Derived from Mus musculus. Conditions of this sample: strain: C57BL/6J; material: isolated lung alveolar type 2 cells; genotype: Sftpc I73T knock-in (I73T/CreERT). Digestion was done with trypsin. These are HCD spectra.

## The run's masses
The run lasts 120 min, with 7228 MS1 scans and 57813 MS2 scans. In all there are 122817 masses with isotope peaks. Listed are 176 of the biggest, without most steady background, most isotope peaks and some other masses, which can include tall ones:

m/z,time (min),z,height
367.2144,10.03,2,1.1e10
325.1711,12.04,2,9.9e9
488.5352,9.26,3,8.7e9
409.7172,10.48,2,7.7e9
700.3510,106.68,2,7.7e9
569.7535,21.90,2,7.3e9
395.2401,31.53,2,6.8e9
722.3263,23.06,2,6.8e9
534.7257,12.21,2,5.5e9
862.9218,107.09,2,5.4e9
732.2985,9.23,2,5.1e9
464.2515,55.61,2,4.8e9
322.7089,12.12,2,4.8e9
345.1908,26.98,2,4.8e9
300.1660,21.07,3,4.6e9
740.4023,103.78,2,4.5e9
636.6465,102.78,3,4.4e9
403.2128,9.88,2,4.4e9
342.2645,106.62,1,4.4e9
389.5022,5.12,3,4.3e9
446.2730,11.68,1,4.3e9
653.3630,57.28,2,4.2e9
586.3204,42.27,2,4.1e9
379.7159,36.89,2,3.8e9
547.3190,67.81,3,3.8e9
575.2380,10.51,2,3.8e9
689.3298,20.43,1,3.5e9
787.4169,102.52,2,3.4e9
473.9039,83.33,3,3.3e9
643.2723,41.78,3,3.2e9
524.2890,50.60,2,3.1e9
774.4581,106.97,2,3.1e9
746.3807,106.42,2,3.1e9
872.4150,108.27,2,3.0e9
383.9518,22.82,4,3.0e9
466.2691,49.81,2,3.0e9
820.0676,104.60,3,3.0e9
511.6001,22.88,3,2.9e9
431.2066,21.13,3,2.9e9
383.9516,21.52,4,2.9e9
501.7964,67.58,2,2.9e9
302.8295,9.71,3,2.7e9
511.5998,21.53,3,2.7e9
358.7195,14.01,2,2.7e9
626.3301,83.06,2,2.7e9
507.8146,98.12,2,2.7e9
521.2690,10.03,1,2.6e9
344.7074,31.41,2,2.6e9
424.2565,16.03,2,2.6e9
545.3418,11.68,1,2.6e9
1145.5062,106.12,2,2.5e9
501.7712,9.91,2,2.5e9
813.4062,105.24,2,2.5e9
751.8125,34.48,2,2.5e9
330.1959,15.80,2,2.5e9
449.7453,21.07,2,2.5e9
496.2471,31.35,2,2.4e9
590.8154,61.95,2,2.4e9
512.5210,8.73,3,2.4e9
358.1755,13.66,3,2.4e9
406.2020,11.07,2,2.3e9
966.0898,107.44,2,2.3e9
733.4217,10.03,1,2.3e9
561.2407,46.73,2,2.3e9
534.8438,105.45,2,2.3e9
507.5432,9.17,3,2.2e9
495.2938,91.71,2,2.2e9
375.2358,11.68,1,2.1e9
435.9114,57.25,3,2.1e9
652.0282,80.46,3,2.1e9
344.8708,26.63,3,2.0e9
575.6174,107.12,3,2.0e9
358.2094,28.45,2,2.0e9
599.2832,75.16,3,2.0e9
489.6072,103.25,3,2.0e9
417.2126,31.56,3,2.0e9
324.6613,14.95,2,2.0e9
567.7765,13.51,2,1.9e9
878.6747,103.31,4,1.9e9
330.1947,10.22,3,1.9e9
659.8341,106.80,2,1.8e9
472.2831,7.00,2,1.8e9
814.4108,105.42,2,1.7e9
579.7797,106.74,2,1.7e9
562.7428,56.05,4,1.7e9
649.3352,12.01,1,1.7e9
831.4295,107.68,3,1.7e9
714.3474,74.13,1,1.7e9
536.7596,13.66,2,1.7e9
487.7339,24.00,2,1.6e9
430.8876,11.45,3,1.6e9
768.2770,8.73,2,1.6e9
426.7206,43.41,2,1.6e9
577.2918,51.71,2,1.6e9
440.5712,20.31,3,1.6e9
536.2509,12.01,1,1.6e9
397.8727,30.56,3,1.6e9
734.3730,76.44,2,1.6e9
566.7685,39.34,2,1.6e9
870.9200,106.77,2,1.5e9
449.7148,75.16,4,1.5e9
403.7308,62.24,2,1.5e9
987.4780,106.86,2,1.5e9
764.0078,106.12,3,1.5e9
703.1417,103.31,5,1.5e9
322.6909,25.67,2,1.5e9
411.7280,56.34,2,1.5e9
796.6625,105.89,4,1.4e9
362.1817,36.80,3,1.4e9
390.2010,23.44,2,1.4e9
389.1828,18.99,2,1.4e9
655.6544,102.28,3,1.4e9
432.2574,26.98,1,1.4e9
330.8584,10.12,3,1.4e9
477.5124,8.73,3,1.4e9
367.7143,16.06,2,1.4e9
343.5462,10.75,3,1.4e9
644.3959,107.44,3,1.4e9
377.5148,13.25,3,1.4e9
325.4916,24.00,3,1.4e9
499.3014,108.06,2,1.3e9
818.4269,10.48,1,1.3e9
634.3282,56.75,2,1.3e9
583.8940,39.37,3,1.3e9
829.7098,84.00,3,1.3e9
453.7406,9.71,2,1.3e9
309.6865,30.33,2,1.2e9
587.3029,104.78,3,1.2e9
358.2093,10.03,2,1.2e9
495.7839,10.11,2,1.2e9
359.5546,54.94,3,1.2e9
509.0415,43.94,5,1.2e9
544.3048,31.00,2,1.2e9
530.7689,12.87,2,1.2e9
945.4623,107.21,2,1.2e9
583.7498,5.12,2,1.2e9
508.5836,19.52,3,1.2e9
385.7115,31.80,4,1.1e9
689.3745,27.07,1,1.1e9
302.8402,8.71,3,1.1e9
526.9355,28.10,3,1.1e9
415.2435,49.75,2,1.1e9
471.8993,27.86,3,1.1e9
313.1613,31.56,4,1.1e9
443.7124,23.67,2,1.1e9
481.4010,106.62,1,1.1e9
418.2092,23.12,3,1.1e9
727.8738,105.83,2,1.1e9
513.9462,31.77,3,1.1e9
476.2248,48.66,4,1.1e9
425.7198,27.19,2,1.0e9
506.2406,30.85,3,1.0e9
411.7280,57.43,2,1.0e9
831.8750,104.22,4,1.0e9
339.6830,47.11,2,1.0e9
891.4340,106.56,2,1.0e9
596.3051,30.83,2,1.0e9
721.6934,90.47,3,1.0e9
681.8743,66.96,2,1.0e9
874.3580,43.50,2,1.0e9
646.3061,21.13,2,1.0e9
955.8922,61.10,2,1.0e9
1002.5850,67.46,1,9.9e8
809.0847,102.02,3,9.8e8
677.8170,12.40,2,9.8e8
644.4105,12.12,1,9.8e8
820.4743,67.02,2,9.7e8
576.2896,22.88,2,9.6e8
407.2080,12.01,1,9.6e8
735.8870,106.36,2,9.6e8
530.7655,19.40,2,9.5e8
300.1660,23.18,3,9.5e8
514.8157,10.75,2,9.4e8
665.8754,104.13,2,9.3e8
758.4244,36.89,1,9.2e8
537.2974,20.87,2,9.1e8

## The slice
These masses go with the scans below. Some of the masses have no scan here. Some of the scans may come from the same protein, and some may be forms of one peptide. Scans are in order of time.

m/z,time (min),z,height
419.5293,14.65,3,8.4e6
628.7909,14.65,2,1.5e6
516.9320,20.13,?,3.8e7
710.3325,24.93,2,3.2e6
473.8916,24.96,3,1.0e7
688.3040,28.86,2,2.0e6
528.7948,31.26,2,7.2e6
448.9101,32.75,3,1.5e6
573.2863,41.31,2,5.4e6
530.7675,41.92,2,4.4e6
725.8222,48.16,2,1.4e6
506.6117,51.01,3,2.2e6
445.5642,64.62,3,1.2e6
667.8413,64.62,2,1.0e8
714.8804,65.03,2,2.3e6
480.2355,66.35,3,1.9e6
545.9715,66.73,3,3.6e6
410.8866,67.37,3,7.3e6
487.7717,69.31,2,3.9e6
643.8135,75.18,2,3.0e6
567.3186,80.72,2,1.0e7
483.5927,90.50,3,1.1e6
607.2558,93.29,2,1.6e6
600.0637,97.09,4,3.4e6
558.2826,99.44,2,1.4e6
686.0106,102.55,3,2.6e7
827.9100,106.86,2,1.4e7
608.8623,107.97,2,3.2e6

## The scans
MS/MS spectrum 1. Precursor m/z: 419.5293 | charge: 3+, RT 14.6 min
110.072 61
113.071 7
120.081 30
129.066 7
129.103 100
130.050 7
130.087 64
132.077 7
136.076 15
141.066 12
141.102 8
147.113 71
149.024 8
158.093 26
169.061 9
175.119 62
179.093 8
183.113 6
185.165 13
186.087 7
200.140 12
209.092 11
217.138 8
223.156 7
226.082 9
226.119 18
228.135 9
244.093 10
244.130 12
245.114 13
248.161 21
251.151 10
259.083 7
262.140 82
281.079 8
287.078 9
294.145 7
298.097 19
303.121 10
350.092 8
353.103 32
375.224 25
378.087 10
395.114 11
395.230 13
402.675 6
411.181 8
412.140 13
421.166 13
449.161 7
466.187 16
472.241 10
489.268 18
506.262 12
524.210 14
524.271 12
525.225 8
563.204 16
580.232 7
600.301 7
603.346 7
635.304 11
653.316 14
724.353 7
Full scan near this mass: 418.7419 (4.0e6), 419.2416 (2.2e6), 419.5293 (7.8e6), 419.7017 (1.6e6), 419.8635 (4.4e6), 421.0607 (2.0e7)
Best hit: NC[+57.0215]HLNENIDK
Reliability: 0.99
Matched peaks:
- y1 +K, 147.113
- y2 +D, 262.140
- y3 +I, 375.224
- y4 +N, 489.268
- b3 +NC[+57.0215]H, 412.140
- b4 +L, 525.225
- y1-18, 129.103
- y1-17, 130.087
- y2-18, 244.130
- y2-17, 245.114
- y4-17, 472.241
- y5-18, 600.301
- b3-17, 395.114
- internal C[+57.0215]HL, 411.181
- immonium H, 110.072
Another precursor seems to contribute: NAEEFTK/2 at m/z 419.70, with b2 186.087, y2 248.161, y3 395.230, y4 524.271, y5 653.316, y6 724.353

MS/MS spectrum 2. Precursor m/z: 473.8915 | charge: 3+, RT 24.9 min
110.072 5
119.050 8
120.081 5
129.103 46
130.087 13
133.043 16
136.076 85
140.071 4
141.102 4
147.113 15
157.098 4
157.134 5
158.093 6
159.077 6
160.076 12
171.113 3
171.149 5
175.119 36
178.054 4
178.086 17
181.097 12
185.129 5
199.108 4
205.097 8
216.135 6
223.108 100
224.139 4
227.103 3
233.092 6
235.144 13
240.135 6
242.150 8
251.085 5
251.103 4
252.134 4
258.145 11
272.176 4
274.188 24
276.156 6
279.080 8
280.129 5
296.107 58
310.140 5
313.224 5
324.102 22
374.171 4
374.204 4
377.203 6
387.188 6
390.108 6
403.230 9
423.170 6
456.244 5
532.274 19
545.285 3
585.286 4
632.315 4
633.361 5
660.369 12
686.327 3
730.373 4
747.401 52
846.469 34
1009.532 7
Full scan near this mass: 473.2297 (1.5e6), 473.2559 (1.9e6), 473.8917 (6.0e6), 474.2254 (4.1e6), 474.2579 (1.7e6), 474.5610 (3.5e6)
Best hit: SYC[+57.0215]YVSKEEVR
Reliability: 0.99
Matched peaks:
- y1 +R, 175.119
- y2 +V, 274.188
- y3 +E, 403.230
- y4 +E, 532.274
- y5 +K, 660.369
- y6 +S, 747.401
- y6^2, 374.204
- y7 +V, 846.469
- y8 +Y, 1009.532
- y9^2 +C[+57.0215], 585.286
- b2 +SY, 251.103
- y1-17, 158.093
- y6-17, 730.373
- b2-18, 233.092
- a2, 223.108
- internal SK, 216.135
- internal KE-18, 240.135
- internal KE, 258.145
- internal YC[+57.0215]-28, 296.107
- internal YC[+57.0215], 324.102
- internal KEE, 387.188
- internal C[+57.0215]YV, 423.170
- immonium C(cam), 133.043
- immonium Y, 136.076

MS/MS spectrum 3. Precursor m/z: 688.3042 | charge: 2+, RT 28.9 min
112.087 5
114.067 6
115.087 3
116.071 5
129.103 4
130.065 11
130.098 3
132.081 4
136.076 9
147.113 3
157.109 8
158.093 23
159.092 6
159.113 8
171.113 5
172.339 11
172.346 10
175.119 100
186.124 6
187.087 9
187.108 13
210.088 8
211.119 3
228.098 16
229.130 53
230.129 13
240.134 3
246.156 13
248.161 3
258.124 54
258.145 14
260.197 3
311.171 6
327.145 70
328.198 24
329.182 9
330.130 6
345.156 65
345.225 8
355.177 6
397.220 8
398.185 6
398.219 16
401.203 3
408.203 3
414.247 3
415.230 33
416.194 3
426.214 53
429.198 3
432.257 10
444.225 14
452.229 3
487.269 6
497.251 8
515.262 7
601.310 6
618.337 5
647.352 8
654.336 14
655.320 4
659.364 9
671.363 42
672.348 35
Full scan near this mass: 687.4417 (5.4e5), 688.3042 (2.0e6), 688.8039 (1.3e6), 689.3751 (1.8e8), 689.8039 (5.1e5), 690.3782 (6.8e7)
Best hit: QGYQSC[+57.0215]FQETK
Reliability: 0.60
Other contenders: anything else - 0.40
Matched peaks:
- y1 +K, 147.113
- y2 +T, 248.161
- y1-18, 129.103
- a2, 158.093
- immonium Y, 136.076

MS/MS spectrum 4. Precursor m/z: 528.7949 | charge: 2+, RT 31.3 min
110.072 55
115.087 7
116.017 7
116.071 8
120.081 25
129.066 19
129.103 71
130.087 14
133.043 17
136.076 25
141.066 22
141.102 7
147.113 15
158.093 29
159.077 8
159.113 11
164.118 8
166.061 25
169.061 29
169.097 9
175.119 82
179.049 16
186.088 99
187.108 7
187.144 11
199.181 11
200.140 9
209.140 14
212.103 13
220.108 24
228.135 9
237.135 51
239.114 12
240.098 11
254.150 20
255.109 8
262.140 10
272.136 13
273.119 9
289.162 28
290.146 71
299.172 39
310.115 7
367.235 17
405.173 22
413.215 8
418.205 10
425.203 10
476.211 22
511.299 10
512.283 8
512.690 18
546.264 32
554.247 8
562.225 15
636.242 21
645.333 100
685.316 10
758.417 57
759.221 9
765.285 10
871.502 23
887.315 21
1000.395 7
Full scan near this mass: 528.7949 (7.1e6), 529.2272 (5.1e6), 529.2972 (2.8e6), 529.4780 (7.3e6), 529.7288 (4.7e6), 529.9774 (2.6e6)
Best hit: ANLIVQENR
Reliability: 0.99
Matched peaks:
- y1 +R, 175.119
- y2 +N, 289.162
- y3 +E, 418.205
- y4 +Q, 546.264
- y5 +V, 645.333
- y6 +I, 758.417
- y7 +L, 871.502
- b2 +AN, 186.088
- b3 +L, 299.172
- y2-17, 272.136
- b2-17, 169.061
- a2, 158.093
Another precursor seems to contribute: VHKEC[+57.0215]C[+57.0215]HGDLLEC[+57.0215]ADDR/4 at m/z 529.23, with b2 237.135, y2 290.146, y3 405.173, y4 476.211, y5 636.242, y6 765.285

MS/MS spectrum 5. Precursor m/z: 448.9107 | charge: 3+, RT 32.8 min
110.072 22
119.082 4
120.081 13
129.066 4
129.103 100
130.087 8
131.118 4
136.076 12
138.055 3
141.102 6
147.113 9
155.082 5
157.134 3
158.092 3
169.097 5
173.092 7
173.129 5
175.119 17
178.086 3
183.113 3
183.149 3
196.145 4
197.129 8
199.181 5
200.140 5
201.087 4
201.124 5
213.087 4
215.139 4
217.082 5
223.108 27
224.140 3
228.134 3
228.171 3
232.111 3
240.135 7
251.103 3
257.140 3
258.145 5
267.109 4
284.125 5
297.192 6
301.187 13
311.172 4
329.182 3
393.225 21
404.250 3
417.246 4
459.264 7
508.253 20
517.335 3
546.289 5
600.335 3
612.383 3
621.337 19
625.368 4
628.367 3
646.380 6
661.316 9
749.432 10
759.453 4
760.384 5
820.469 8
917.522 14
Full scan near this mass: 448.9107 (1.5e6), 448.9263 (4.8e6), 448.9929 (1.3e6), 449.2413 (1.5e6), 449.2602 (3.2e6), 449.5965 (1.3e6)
Best hit: QLSQKVDELER
Reliability: 0.90
Matched peaks:
- y1 +R, 175.119
- y3 +LE, 417.246
- y4 +E, 546.289
- y5 +D, 661.316
- y6 +V, 760.384
- b3 +QLS, 329.182
- y1-17, 158.092
- b2-18, 224.140
- b3-18, 311.172
- a3, 301.187
Another precursor seems to contribute: VKAEPAKIDAFR/3 at m/z 448.93, with b2 228.171, y3 393.225, y4 508.253, y5 621.337, y6 749.432, y7 820.469, y8 917.522

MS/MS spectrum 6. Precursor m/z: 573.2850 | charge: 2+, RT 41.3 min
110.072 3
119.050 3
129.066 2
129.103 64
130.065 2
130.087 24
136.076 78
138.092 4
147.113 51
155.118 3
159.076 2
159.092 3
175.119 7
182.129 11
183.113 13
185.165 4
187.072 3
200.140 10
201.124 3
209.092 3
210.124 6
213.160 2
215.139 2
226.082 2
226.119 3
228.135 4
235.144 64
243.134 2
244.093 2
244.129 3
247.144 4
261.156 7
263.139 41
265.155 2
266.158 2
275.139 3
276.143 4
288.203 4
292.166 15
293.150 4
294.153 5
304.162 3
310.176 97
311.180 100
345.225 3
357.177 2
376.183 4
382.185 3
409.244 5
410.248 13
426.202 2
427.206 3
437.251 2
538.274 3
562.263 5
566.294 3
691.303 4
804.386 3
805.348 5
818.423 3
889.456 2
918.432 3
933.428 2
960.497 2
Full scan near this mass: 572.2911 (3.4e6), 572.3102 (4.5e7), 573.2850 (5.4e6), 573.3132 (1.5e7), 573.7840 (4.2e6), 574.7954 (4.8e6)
Best hit: QVINEWDNK
Reliability: 0.99
Matched peaks:
- y1 +K, 147.113
- y2 +N, 261.156
- y3 +D, 376.183
- y4 +W, 562.263
- y5 +E, 691.303
- y6 +N, 805.348
- y7 +I, 918.432
- b2 +QV, 228.135
- y1-18, 129.103
- y1-17, 130.087
- y2-17, 244.129
- b2-18, 210.124
- b4-18, 437.251
- b5-18, 566.294
- a2, 200.140
- immonium W, 159.092

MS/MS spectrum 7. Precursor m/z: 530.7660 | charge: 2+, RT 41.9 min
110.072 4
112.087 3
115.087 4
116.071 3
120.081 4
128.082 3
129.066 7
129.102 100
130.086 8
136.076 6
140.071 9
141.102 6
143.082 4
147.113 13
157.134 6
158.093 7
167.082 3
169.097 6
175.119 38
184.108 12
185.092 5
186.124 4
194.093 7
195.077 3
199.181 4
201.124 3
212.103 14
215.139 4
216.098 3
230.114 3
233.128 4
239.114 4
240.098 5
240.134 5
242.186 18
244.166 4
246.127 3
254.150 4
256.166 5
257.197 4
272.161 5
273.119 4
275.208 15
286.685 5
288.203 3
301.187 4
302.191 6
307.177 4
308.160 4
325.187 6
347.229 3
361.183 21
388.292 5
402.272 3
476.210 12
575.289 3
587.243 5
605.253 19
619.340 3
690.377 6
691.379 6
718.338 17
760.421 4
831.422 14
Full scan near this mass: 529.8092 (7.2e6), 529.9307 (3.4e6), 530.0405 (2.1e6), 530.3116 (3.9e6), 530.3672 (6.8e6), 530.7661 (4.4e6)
Best hit: QTLLEDADR
Reliability: 0.90
Matched peaks:
- y1 +R, 175.119
- y3 +AD, 361.183
- y4 +D, 476.210
- y5 +E, 605.253
- y6 +L, 718.338
- y7 +L, 831.422
- b2 +QT, 230.114
- y1-17, 158.093
- y2-17, 273.119
- y5-18, 587.243
- b2-18, 212.103
- b3-18, 325.187
- immonium R-17, 112.087

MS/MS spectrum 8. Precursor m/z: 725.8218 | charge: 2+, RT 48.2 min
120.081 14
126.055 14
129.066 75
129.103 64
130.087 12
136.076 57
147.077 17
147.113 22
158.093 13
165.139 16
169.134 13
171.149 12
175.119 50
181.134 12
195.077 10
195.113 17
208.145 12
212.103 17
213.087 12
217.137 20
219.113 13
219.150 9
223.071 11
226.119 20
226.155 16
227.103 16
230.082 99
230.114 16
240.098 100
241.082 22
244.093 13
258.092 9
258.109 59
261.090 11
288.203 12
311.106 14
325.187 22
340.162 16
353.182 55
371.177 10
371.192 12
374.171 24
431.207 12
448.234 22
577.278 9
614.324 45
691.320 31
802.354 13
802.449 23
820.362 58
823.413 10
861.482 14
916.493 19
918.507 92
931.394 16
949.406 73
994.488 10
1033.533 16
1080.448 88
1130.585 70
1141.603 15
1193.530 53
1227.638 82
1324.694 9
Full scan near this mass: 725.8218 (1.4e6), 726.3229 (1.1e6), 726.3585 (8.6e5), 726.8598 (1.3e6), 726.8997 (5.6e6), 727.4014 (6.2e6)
Best hit: EQLMEENEC[+57.0215]LR
Reliability: 0.99
Matched peaks:
- y1 +R, 175.119
- y2 +L, 288.203
- y3 +C[+57.0215], 448.234
- y4 +E, 577.278
- y5 +N, 691.320
- y6 +E, 820.362
- y7 +E, 949.406
- y8 +M, 1080.448
- y9 +L, 1193.530
- b2 +EQ, 258.109
- b3 +L, 371.192
- y1-17, 158.093
- y3-17, 431.207
- y6-18, 802.354
- y7-18, 931.394
- b2-18, 240.098
- b2-17, 241.082
- b3-18, 353.182
- a2, 230.114

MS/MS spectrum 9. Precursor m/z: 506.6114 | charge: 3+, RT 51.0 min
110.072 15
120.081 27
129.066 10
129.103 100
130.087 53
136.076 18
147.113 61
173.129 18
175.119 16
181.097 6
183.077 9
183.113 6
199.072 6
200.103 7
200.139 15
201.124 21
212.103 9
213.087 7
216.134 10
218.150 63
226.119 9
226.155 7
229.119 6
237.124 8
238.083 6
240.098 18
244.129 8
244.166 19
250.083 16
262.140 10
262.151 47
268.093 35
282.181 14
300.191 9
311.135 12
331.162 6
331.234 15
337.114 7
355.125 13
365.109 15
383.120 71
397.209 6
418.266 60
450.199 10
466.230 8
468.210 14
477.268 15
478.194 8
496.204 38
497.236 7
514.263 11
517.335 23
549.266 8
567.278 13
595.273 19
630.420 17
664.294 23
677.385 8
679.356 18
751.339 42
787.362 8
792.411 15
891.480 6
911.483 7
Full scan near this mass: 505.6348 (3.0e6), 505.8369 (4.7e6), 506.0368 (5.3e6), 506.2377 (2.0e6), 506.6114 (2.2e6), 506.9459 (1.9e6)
Best hit: DKAQAIVDSISKDK
Reliability: 0.99
Matched peaks:
- y1 +K, 147.113
- y2 +D, 262.140
- y4 +SK, 477.268
- y6 +SI, 677.385
- y7 +D, 792.411
- y8 +V, 891.480
- b2 +DK, 244.129
- b5 +AQA, 514.263
- y1-18, 129.103
- y1-17, 130.087
- b2-18, 226.119
- b5-17, 497.236
- a2, 216.134

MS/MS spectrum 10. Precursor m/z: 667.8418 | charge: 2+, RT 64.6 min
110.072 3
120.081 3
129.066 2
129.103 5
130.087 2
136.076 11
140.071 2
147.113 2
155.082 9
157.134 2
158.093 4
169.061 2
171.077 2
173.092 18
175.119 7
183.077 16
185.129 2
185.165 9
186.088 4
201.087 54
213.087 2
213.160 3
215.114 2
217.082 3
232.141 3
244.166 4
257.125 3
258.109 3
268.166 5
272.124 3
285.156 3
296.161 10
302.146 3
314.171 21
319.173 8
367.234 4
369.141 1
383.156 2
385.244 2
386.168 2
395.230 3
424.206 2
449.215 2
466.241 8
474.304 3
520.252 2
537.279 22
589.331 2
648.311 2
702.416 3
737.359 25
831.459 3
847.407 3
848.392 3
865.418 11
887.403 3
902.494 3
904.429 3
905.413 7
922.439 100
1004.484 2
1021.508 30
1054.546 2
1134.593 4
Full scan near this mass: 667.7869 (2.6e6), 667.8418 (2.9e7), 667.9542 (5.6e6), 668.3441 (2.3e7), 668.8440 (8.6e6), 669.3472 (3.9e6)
Best hit: EALVGQAEAFSGR
Reliability: 0.99
Matched peaks:
- y1 +R, 175.119
- y2 +G, 232.141
- y3 +S, 319.173
- y4 +F, 466.241
- y5 +A, 537.279
- y7 +AE, 737.359
- y8 +Q, 865.418
- y9 +G, 922.439
- y10 +V, 1021.508
- y11 +L, 1134.593
- b2 +EA, 201.087
- b3 +L, 314.171
- y1-17, 158.093
- y2-17, 215.114
- y3-17, 302.146
- y4-17, 449.215
- y5-17, 520.252
- y6-18, 648.311
- y8-18, 847.407
- y8-17, 848.392
- y8-18^2, 424.206
- y9-18, 904.429
- y9-17, 905.413
- y10-17, 1004.484
- b2-18, 183.077
- b3-18, 296.161
- b4-18, 395.230
- a2, 173.092
- internal AL-28, 157.134
- internal AL, 185.129
- internal LV-28, 185.165
- internal GQ, 186.088
- internal LV, 213.160
- internal GQA, 257.125
- internal AEA, 272.124
- internal VGQ, 285.156
- internal GQAE, 386.168
- immonium F, 120.081
Another precursor seems to contribute: TDTDAELDLVSR/2 at m/z 667.83, with b2 217.082, y4 474.304, y5 589.331, y6 702.416, y7 831.459, y8 902.494

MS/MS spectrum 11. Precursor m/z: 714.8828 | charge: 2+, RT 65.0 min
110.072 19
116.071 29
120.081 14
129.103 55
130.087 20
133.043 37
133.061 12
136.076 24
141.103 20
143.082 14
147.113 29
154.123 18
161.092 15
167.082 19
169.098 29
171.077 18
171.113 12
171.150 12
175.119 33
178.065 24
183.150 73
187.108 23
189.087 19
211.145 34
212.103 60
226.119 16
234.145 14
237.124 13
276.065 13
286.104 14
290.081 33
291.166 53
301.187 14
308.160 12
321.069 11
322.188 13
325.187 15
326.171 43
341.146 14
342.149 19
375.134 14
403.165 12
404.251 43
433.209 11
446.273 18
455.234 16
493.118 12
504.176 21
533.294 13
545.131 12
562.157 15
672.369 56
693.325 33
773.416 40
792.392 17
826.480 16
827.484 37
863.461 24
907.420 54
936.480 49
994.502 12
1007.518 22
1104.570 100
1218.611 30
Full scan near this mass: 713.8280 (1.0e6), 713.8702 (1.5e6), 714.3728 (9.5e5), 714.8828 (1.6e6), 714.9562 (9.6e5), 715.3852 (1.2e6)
Best hit: LPNPAYTPEISAR
Reliability: 0.99
Matched peaks:
- y1 +R, 175.119
- y4 +ISA, 446.273
- y6 +PE, 672.369
- y7 +T, 773.416
- y8 +Y, 936.480
- y9 +A, 1007.518
- y10 +P, 1104.570
- y11 +N, 1218.611
- b2 +LP, 211.145
- b3 +N, 325.187
- b3-17, 308.160
- a2, 183.150
- internal PAYT, 433.209
- immonium Y, 136.076
Another precursor seems to contribute: STDC[+57.0215]C[+57.0215]GDNDPIDVC[+57.0215]EIGSK/3 at m/z 714.62, with y1 147.113, b2 189.087, y2 234.145, y3 291.166, y4 404.251, y5 533.294, y6 693.325, y7 792.392, y8 907.420

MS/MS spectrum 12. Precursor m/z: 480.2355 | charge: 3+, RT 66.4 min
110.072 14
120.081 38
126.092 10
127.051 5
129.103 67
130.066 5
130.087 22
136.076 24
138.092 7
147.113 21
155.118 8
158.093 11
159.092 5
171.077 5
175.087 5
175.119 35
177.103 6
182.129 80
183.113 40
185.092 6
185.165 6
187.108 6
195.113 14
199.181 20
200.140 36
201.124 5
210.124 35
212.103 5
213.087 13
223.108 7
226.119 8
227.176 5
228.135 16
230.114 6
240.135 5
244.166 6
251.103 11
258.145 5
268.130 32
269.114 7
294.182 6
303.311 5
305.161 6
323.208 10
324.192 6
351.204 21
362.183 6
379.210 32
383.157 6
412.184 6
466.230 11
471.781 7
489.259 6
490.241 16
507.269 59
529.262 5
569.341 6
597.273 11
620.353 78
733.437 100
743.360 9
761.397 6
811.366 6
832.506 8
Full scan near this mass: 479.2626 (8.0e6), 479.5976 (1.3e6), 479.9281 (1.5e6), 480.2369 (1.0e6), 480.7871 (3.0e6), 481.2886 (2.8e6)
Best hit: VGDKEVDVMDGFK
Reliability: 0.99
Matched peaks:
- y1 +K, 147.113
- y2 +F, 294.182
- y3 +G, 351.204
- y4 +D, 466.230
- y5 +M, 597.273
- y7 +DV, 811.366
- b5, 529.262
- b7 +VD, 743.360
- y1-17, 130.087
- a2, 129.103
- immonium F, 120.081
Another precursor seems to contribute: QVIIQGFR/2 at m/z 480.79, with y1 175.119, b2 228.135, y3 379.210, y4 507.269, y5 620.353, y6 733.437, y7 832.506

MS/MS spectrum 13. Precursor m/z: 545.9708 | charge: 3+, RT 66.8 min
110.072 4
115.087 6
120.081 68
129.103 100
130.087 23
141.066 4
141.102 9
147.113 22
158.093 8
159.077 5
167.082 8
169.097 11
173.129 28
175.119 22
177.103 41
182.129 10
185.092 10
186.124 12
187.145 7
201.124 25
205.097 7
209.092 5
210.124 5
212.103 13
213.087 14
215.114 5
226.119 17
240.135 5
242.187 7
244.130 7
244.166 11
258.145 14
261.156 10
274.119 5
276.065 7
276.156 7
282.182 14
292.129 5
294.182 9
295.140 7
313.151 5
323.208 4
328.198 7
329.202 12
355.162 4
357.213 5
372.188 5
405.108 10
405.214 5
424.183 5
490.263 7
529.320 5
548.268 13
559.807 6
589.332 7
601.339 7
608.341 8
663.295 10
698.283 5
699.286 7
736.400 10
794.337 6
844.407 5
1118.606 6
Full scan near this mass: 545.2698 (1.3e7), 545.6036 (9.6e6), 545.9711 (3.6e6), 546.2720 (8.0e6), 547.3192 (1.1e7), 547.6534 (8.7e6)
Best hit: GFSLLSAEDKEALKK
Reliability: 0.90
Matched peaks:
- y1 +K, 147.113
- y10, 1118.606
- y10^2, 559.807
- b2 +GF, 205.097
- b3 +S, 292.129
- b4 +L, 405.214
- y1-18, 129.103
- y1-17, 130.087
- b3-18, 274.119
- b14-18^2, 736.400
- a2, 177.103
- immonium F, 120.081

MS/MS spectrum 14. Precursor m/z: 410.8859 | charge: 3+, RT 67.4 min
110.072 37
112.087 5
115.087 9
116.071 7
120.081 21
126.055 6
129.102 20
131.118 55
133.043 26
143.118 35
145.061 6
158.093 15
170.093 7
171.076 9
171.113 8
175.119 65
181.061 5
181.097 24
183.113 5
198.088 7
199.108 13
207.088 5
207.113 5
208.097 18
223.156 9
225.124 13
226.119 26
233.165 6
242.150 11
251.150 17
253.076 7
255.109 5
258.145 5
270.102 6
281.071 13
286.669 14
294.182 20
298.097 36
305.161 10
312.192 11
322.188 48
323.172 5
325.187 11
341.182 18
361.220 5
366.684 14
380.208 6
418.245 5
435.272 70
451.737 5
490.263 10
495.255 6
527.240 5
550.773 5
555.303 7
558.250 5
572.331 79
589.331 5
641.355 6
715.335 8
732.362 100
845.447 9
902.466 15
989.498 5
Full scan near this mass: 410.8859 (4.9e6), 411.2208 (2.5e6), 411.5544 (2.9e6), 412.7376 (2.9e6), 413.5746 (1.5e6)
Best hit: LQSGIC[+57.0215]HLFR
Reliability: 0.99
Matched peaks:
- y1 +R, 175.119
- y2 +F, 322.188
- y3 +L, 435.272
- y4 +H, 572.331
- y4^2, 286.669
- y5 +C[+57.0215], 732.362
- y5^2, 366.684
- y6 +I, 845.447
- y7 +G, 902.466
- y7^2, 451.737
- y8 +S, 989.498
- y8^2, 495.255
- b2 +LQ, 242.150
- y1-17, 158.093
- y2-17, 305.161
- y3-17, 418.245
- y4-17, 555.303
- y5-17, 715.335
- y9-17^2, 550.773
- b2-17, 225.124
- internal GI-28, 143.118
- internal SG, 145.061
- internal GI, 171.113
- internal HL-28, 223.156
- internal HL, 251.150
- internal SGI, 258.145
- internal C[+57.0215]H-28, 270.102
- internal C[+57.0215]H, 298.097
- internal C[+57.0215]HLF, 558.250
- immonium H, 110.072
- immonium R-17, 112.087
- immonium F, 120.081
- immonium C(cam), 133.043

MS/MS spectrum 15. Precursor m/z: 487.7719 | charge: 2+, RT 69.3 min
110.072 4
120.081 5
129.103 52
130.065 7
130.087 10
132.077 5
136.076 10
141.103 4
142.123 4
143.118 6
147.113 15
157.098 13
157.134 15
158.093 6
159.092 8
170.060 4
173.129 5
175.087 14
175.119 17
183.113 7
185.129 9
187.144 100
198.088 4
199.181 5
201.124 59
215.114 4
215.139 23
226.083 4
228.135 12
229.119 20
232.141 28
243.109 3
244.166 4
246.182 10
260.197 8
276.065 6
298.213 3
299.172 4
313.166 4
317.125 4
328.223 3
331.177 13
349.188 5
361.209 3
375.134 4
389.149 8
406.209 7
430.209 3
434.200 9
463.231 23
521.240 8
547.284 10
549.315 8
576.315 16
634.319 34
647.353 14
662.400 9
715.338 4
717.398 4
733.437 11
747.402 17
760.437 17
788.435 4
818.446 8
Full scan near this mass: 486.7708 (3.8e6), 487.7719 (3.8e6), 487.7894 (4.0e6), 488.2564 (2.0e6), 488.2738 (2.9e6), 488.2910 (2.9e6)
Best hit: GVALLC[+57.0215]DVK
Reliability: 0.99
Matched peaks:
- y1 +K, 147.113
- y2 +V, 246.182
- y3 +D, 361.209
- y4 +C[+57.0215], 521.240
- y5 +L, 634.319
- y6 +L, 747.402
- y7 +A, 818.446
- b2 +GV, 157.098
- b3 +A, 228.135
- y1-17, 130.087
- a2, 129.103
- internal ALL, 298.213
- internal C[+57.0215]DV, 375.134
- internal LC[+57.0215]D, 389.149

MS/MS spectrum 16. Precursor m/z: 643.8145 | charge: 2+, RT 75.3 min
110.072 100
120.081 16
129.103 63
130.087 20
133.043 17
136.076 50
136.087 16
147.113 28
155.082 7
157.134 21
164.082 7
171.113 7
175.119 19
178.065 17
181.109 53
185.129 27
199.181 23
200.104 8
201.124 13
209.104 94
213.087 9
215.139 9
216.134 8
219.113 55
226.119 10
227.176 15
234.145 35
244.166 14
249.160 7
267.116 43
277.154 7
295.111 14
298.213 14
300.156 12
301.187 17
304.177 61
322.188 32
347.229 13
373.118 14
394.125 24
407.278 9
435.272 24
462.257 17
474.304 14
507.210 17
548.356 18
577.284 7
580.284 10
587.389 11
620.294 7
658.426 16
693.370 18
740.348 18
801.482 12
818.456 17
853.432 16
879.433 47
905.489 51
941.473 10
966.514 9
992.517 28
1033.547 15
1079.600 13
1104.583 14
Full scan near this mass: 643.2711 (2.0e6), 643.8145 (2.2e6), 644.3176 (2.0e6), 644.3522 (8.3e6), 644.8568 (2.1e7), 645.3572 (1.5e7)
Best hit: YMIGEIQYGGR
Reliability: 0.99
Matched peaks:
- y1 +R, 175.119
- y5, 580.284
- y6 +I, 693.370
- y8 +GE, 879.433
- y9 +I, 992.517
- b2 +YM, 295.111
- a2, 267.116
- immonium Y, 136.076
Another precursor seems to contribute: HALIIYDDLSK/2 at m/z 644.35, with y1 147.113, b2 209.104, y2 234.145, b3 322.188, y3 347.229, b4 435.272, y4 462.257, b5 548.356, y5 577.284, y6 740.348, y7 853.432, b8 941.473, y8 966.514, y9 1079.600

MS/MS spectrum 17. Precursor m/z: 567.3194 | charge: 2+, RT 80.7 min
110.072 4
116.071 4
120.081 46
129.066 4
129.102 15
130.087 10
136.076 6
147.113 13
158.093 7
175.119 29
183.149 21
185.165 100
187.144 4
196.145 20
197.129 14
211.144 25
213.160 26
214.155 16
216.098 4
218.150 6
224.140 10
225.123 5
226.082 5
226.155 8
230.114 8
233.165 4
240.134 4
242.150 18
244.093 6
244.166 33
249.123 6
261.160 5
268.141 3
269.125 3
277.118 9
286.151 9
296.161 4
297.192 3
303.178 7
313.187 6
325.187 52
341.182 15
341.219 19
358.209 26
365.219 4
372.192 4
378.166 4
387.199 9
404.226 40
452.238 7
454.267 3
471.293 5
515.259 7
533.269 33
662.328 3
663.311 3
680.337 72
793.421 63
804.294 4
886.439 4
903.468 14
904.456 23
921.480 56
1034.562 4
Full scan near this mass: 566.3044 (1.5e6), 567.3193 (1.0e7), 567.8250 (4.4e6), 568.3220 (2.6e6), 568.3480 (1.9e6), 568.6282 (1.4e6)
Best hit: VIQLFETQR
Reliability: 0.99
Matched peaks:
- y1 +R, 175.119
- y2 +Q, 303.178
- y3 +T, 404.226
- y4 +E, 533.269
- y5 +F, 680.337
- y6 +L, 793.421
- y7 +Q, 921.480
- y8 +I, 1034.562
- b2 +VI, 213.160
- b3 +Q, 341.219
- y1-17, 158.093
- y2-17, 286.151
- y3-17, 387.199
- y4-18, 515.259
- y5-18, 662.328
- y5-17, 663.311
- y7-18, 903.468
- y7-17, 904.456
- y7-18^2, 452.238
- a2, 185.165
- internal IQ-28, 214.155
- internal TQ, 230.114
- internal LF-28, 233.165
- internal IQ, 242.150
- internal FE-28, 249.123
- internal LF, 261.160
- internal FE, 277.118
- internal FET, 378.166
- immonium F, 120.081

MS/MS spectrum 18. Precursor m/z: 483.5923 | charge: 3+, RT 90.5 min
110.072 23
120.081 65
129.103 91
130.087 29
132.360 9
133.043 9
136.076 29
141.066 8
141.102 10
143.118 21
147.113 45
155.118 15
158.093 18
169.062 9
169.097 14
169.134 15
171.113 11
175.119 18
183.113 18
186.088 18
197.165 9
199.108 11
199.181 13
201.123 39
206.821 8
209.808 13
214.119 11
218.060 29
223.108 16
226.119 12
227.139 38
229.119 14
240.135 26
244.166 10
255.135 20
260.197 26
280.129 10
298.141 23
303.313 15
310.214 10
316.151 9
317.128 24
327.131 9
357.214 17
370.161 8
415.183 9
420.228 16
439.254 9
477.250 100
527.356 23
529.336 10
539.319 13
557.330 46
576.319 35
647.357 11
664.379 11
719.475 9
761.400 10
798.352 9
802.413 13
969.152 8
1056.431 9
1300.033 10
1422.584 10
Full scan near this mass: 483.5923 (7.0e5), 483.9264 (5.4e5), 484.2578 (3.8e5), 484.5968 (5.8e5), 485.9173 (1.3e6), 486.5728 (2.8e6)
Best hit: KIDSLMNAVGC[+57.0215]LK
Reliability: 0.99
Matched peaks:
- y1 +K, 147.113
- y2 +L, 260.197
- y3 +C[+57.0215], 420.228
- y4 +G, 477.250
- y5 +V, 576.319
- y6 +A, 647.357
- y7 +N, 761.400
- b3 +KID, 357.214
- b5 +SL, 557.330
- b7 +MN, 802.413
- y1-18, 129.103
- y1-17, 130.087
- b5-18, 539.319
- a5, 529.336
- internal IDS-18, 298.141
- internal IDS, 316.151
- internal MNA, 317.128
- immonium C(cam), 133.043

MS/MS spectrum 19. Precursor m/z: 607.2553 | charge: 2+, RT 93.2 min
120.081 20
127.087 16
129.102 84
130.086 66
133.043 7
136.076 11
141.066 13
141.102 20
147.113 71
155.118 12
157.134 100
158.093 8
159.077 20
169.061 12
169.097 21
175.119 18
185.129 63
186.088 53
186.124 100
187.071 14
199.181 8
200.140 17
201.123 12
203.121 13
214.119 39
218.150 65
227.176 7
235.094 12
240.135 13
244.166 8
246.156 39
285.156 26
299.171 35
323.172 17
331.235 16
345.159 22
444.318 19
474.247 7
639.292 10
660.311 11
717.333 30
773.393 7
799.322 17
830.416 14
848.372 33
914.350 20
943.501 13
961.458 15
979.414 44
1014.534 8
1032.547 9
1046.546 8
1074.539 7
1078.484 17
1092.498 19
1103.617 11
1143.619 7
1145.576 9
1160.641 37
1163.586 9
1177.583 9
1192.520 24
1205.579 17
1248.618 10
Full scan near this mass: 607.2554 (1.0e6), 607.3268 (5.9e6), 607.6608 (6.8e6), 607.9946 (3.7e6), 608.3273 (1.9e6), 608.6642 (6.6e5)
Best hit: DALDC[+57.0215]MFDAR
Reliability: 0.90
Matched peaks:
- y1 +R, 175.119
- y2 +A, 246.156
- y5 +MFD, 639.292
- y6 +C[+57.0215], 799.322
- y7 +D, 914.350
- b2 +DA, 187.071
- y1-17, 158.093
- b2-18, 169.061
- a2, 159.077
- immonium F, 120.081
- immonium C(cam), 133.043
Another precursor seems to contribute: LANVMMGPYRQDLLAK/3 at m/z 607.33, with y1 147.113, b2 185.129, y2 218.150, b3 299.171, y3 331.235, y4 444.318, y9 1103.617, y10 1160.641

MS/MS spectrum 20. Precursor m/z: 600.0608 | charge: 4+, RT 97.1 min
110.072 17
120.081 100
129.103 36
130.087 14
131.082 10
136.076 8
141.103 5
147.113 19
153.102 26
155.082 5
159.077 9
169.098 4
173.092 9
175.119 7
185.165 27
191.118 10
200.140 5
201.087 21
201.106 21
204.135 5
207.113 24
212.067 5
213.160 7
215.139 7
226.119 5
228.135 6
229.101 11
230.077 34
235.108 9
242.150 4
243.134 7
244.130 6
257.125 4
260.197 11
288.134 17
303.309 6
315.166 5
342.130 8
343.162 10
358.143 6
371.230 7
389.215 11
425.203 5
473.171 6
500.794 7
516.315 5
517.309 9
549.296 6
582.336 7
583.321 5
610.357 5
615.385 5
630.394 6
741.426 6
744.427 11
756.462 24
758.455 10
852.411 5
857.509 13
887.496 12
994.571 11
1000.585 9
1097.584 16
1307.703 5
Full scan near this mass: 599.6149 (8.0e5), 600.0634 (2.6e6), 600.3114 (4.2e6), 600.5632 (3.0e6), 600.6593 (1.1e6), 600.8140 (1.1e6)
Best hit: ASFAPMEDKLNQAHLEVQQLK
Reliability: 0.90
Matched peaks:
- y1 +K, 147.113
- y2 +L, 260.197
- y4 +QQ, 516.315
- y5 +V, 615.385
- y6 +E, 744.427
- y7 +L, 857.509
- y8 +H, 994.571
- y11 +NQA, 1307.703
- b2 +AS, 159.077
- y1-18, 129.103
- y1-17, 130.087
- y3-17, 371.230
- b3-18, 288.134
- a2, 131.082
- internal PME, 358.143
- internal PMED, 473.171
- immonium H, 110.072
- immonium F, 120.081

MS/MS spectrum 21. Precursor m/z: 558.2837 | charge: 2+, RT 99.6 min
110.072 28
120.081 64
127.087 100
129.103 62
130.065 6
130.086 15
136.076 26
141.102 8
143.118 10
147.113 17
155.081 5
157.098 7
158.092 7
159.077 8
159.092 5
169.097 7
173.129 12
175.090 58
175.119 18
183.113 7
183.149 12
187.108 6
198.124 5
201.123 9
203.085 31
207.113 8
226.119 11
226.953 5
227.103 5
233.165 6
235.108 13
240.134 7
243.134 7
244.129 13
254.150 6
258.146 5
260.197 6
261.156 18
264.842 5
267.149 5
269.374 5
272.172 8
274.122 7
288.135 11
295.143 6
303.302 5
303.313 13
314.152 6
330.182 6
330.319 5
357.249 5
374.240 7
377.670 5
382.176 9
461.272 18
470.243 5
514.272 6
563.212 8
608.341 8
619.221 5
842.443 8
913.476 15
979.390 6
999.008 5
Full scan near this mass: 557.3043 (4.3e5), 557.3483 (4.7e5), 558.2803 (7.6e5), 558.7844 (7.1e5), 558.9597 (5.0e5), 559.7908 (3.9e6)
Best hit: AMASFFSINK
Reliability: 0.99
Matched peaks:
- y1 +K, 147.113
- y2 +N, 261.156
- y3 +I, 374.240
- y4 +S, 461.272
- y5 +F, 608.341
- y7 +SF, 842.443
- y8 +A, 913.476
- b2 +AM, 203.085
- b3 +A, 274.122
- y1-18, 129.103
- y1-17, 130.086
- y2-17, 244.129
- a2, 175.090
- internal SFF, 382.176
- immonium F, 120.081

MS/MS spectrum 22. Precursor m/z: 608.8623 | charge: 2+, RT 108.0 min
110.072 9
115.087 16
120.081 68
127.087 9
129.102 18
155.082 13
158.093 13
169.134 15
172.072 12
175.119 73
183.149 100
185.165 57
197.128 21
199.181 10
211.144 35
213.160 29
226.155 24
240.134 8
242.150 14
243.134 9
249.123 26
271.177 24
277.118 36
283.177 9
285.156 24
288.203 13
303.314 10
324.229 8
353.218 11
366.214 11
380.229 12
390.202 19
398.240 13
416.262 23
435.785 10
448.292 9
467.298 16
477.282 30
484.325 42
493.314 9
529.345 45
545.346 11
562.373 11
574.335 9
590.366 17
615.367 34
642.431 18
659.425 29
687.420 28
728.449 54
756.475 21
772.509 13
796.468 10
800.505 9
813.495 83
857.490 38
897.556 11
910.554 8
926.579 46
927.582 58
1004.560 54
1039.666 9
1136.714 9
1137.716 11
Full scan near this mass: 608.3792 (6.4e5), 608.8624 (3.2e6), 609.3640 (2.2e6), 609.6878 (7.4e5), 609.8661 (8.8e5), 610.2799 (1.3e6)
Best hit: VLFELMPVIR
Reliability: 0.99
Matched peaks:
- y1 +R, 175.119
- y2 +I, 288.203
- y4 +PV, 484.325
- y5 +M, 615.367
- y6 +L, 728.449
- y7 +E, 857.490
- y8 +F, 1004.560
- b2 +VL, 213.160
- y1-17, 158.093
- y2-17, 271.177
- y4-17, 467.298
- a2, 185.165
- internal LFE, 390.202
- immonium F, 120.081

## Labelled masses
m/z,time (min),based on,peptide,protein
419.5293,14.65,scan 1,NC[+57.0215]HLNENIDK,Idi1
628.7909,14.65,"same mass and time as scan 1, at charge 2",NC[+57.0215]HLNENIDK,Idi1
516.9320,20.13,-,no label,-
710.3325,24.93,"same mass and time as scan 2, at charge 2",SYC[+57.0215]YVSKEEVR,Idi1
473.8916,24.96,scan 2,SYC[+57.0215]YVSKEEVR,Idi1
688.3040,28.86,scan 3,QGYQSC[+57.0215]FQETK (uncertain),"Dnah5, if the peptide is right"
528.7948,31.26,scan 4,ANLIVQENR,Dnah5
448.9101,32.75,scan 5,QLSQKVDELER,Odf2
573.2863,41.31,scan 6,QVINEWDNK,Dnah5
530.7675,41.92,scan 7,QTLLEDADR,Dnah5
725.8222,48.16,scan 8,EQLMEENEC[+57.0215]LR,Bltp3b
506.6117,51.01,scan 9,DKAQAIVDSISKDK,Dnah5
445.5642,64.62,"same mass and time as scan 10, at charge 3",EALVGQAEAFSGR,Cyp2b10
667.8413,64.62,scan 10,EALVGQAEAFSGR,Cyp2b10
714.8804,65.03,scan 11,LPNPAYTPEISAR,Dnah5
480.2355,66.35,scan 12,VGDKEVDVMDGFK,Dnah5
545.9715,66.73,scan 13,GFSLLSAEDKEALKK,Parp1
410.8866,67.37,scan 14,LQSGIC[+57.0215]HLFR,Dars1
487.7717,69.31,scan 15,GVALLC[+57.0215]DVK,Dnah5
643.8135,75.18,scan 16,YMIGEIQYGGR,Dnah5
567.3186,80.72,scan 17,VIQLFETQR,Dnah5
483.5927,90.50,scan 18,KIDSLMNAVGC[+57.0215]LK,Odf2
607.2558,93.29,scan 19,DALDC[+57.0215]MFDAR,Dnah5
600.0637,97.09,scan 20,ASFAPMEDKLNQAHLEVQQLK,Odf2
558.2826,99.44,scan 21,AMASFFSINK,Dnah5
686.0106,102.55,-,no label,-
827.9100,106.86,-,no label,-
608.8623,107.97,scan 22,VLFELMPVIR,Dnah5

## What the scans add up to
- Scans 1 and 2: 2 peptides of Isopentenyl-diphosphate Delta-isomerase 1 (Idi1, P58044). These scans cover residues 38-47 and 170-180 of its 227 residues.
- Scans 4, 6, 7, 9, 11, 12, 15, 16, 17, 19, 21 and 22: 12 peptides of Dynein axonemal heavy chain 5 (Dnah5, Q8VHE6). These scans cover residues 1547-1555, 2242-2250, 3261-3274, 3409-3418, 3425-3433, 3470-3478, 3676-3688, 3695-3707, 4241-4251, 4427-4436, 4556-4565 and 4613-4621 of its 4621 residues. Scan 3 may belong here too.
- Scans 5, 18 and 20: 3 peptides of Outer dense fiber protein 2 (Odf2, A3KGV1). These scans cover residues 126-138, 513-533 and 661-671 of its 830 residues.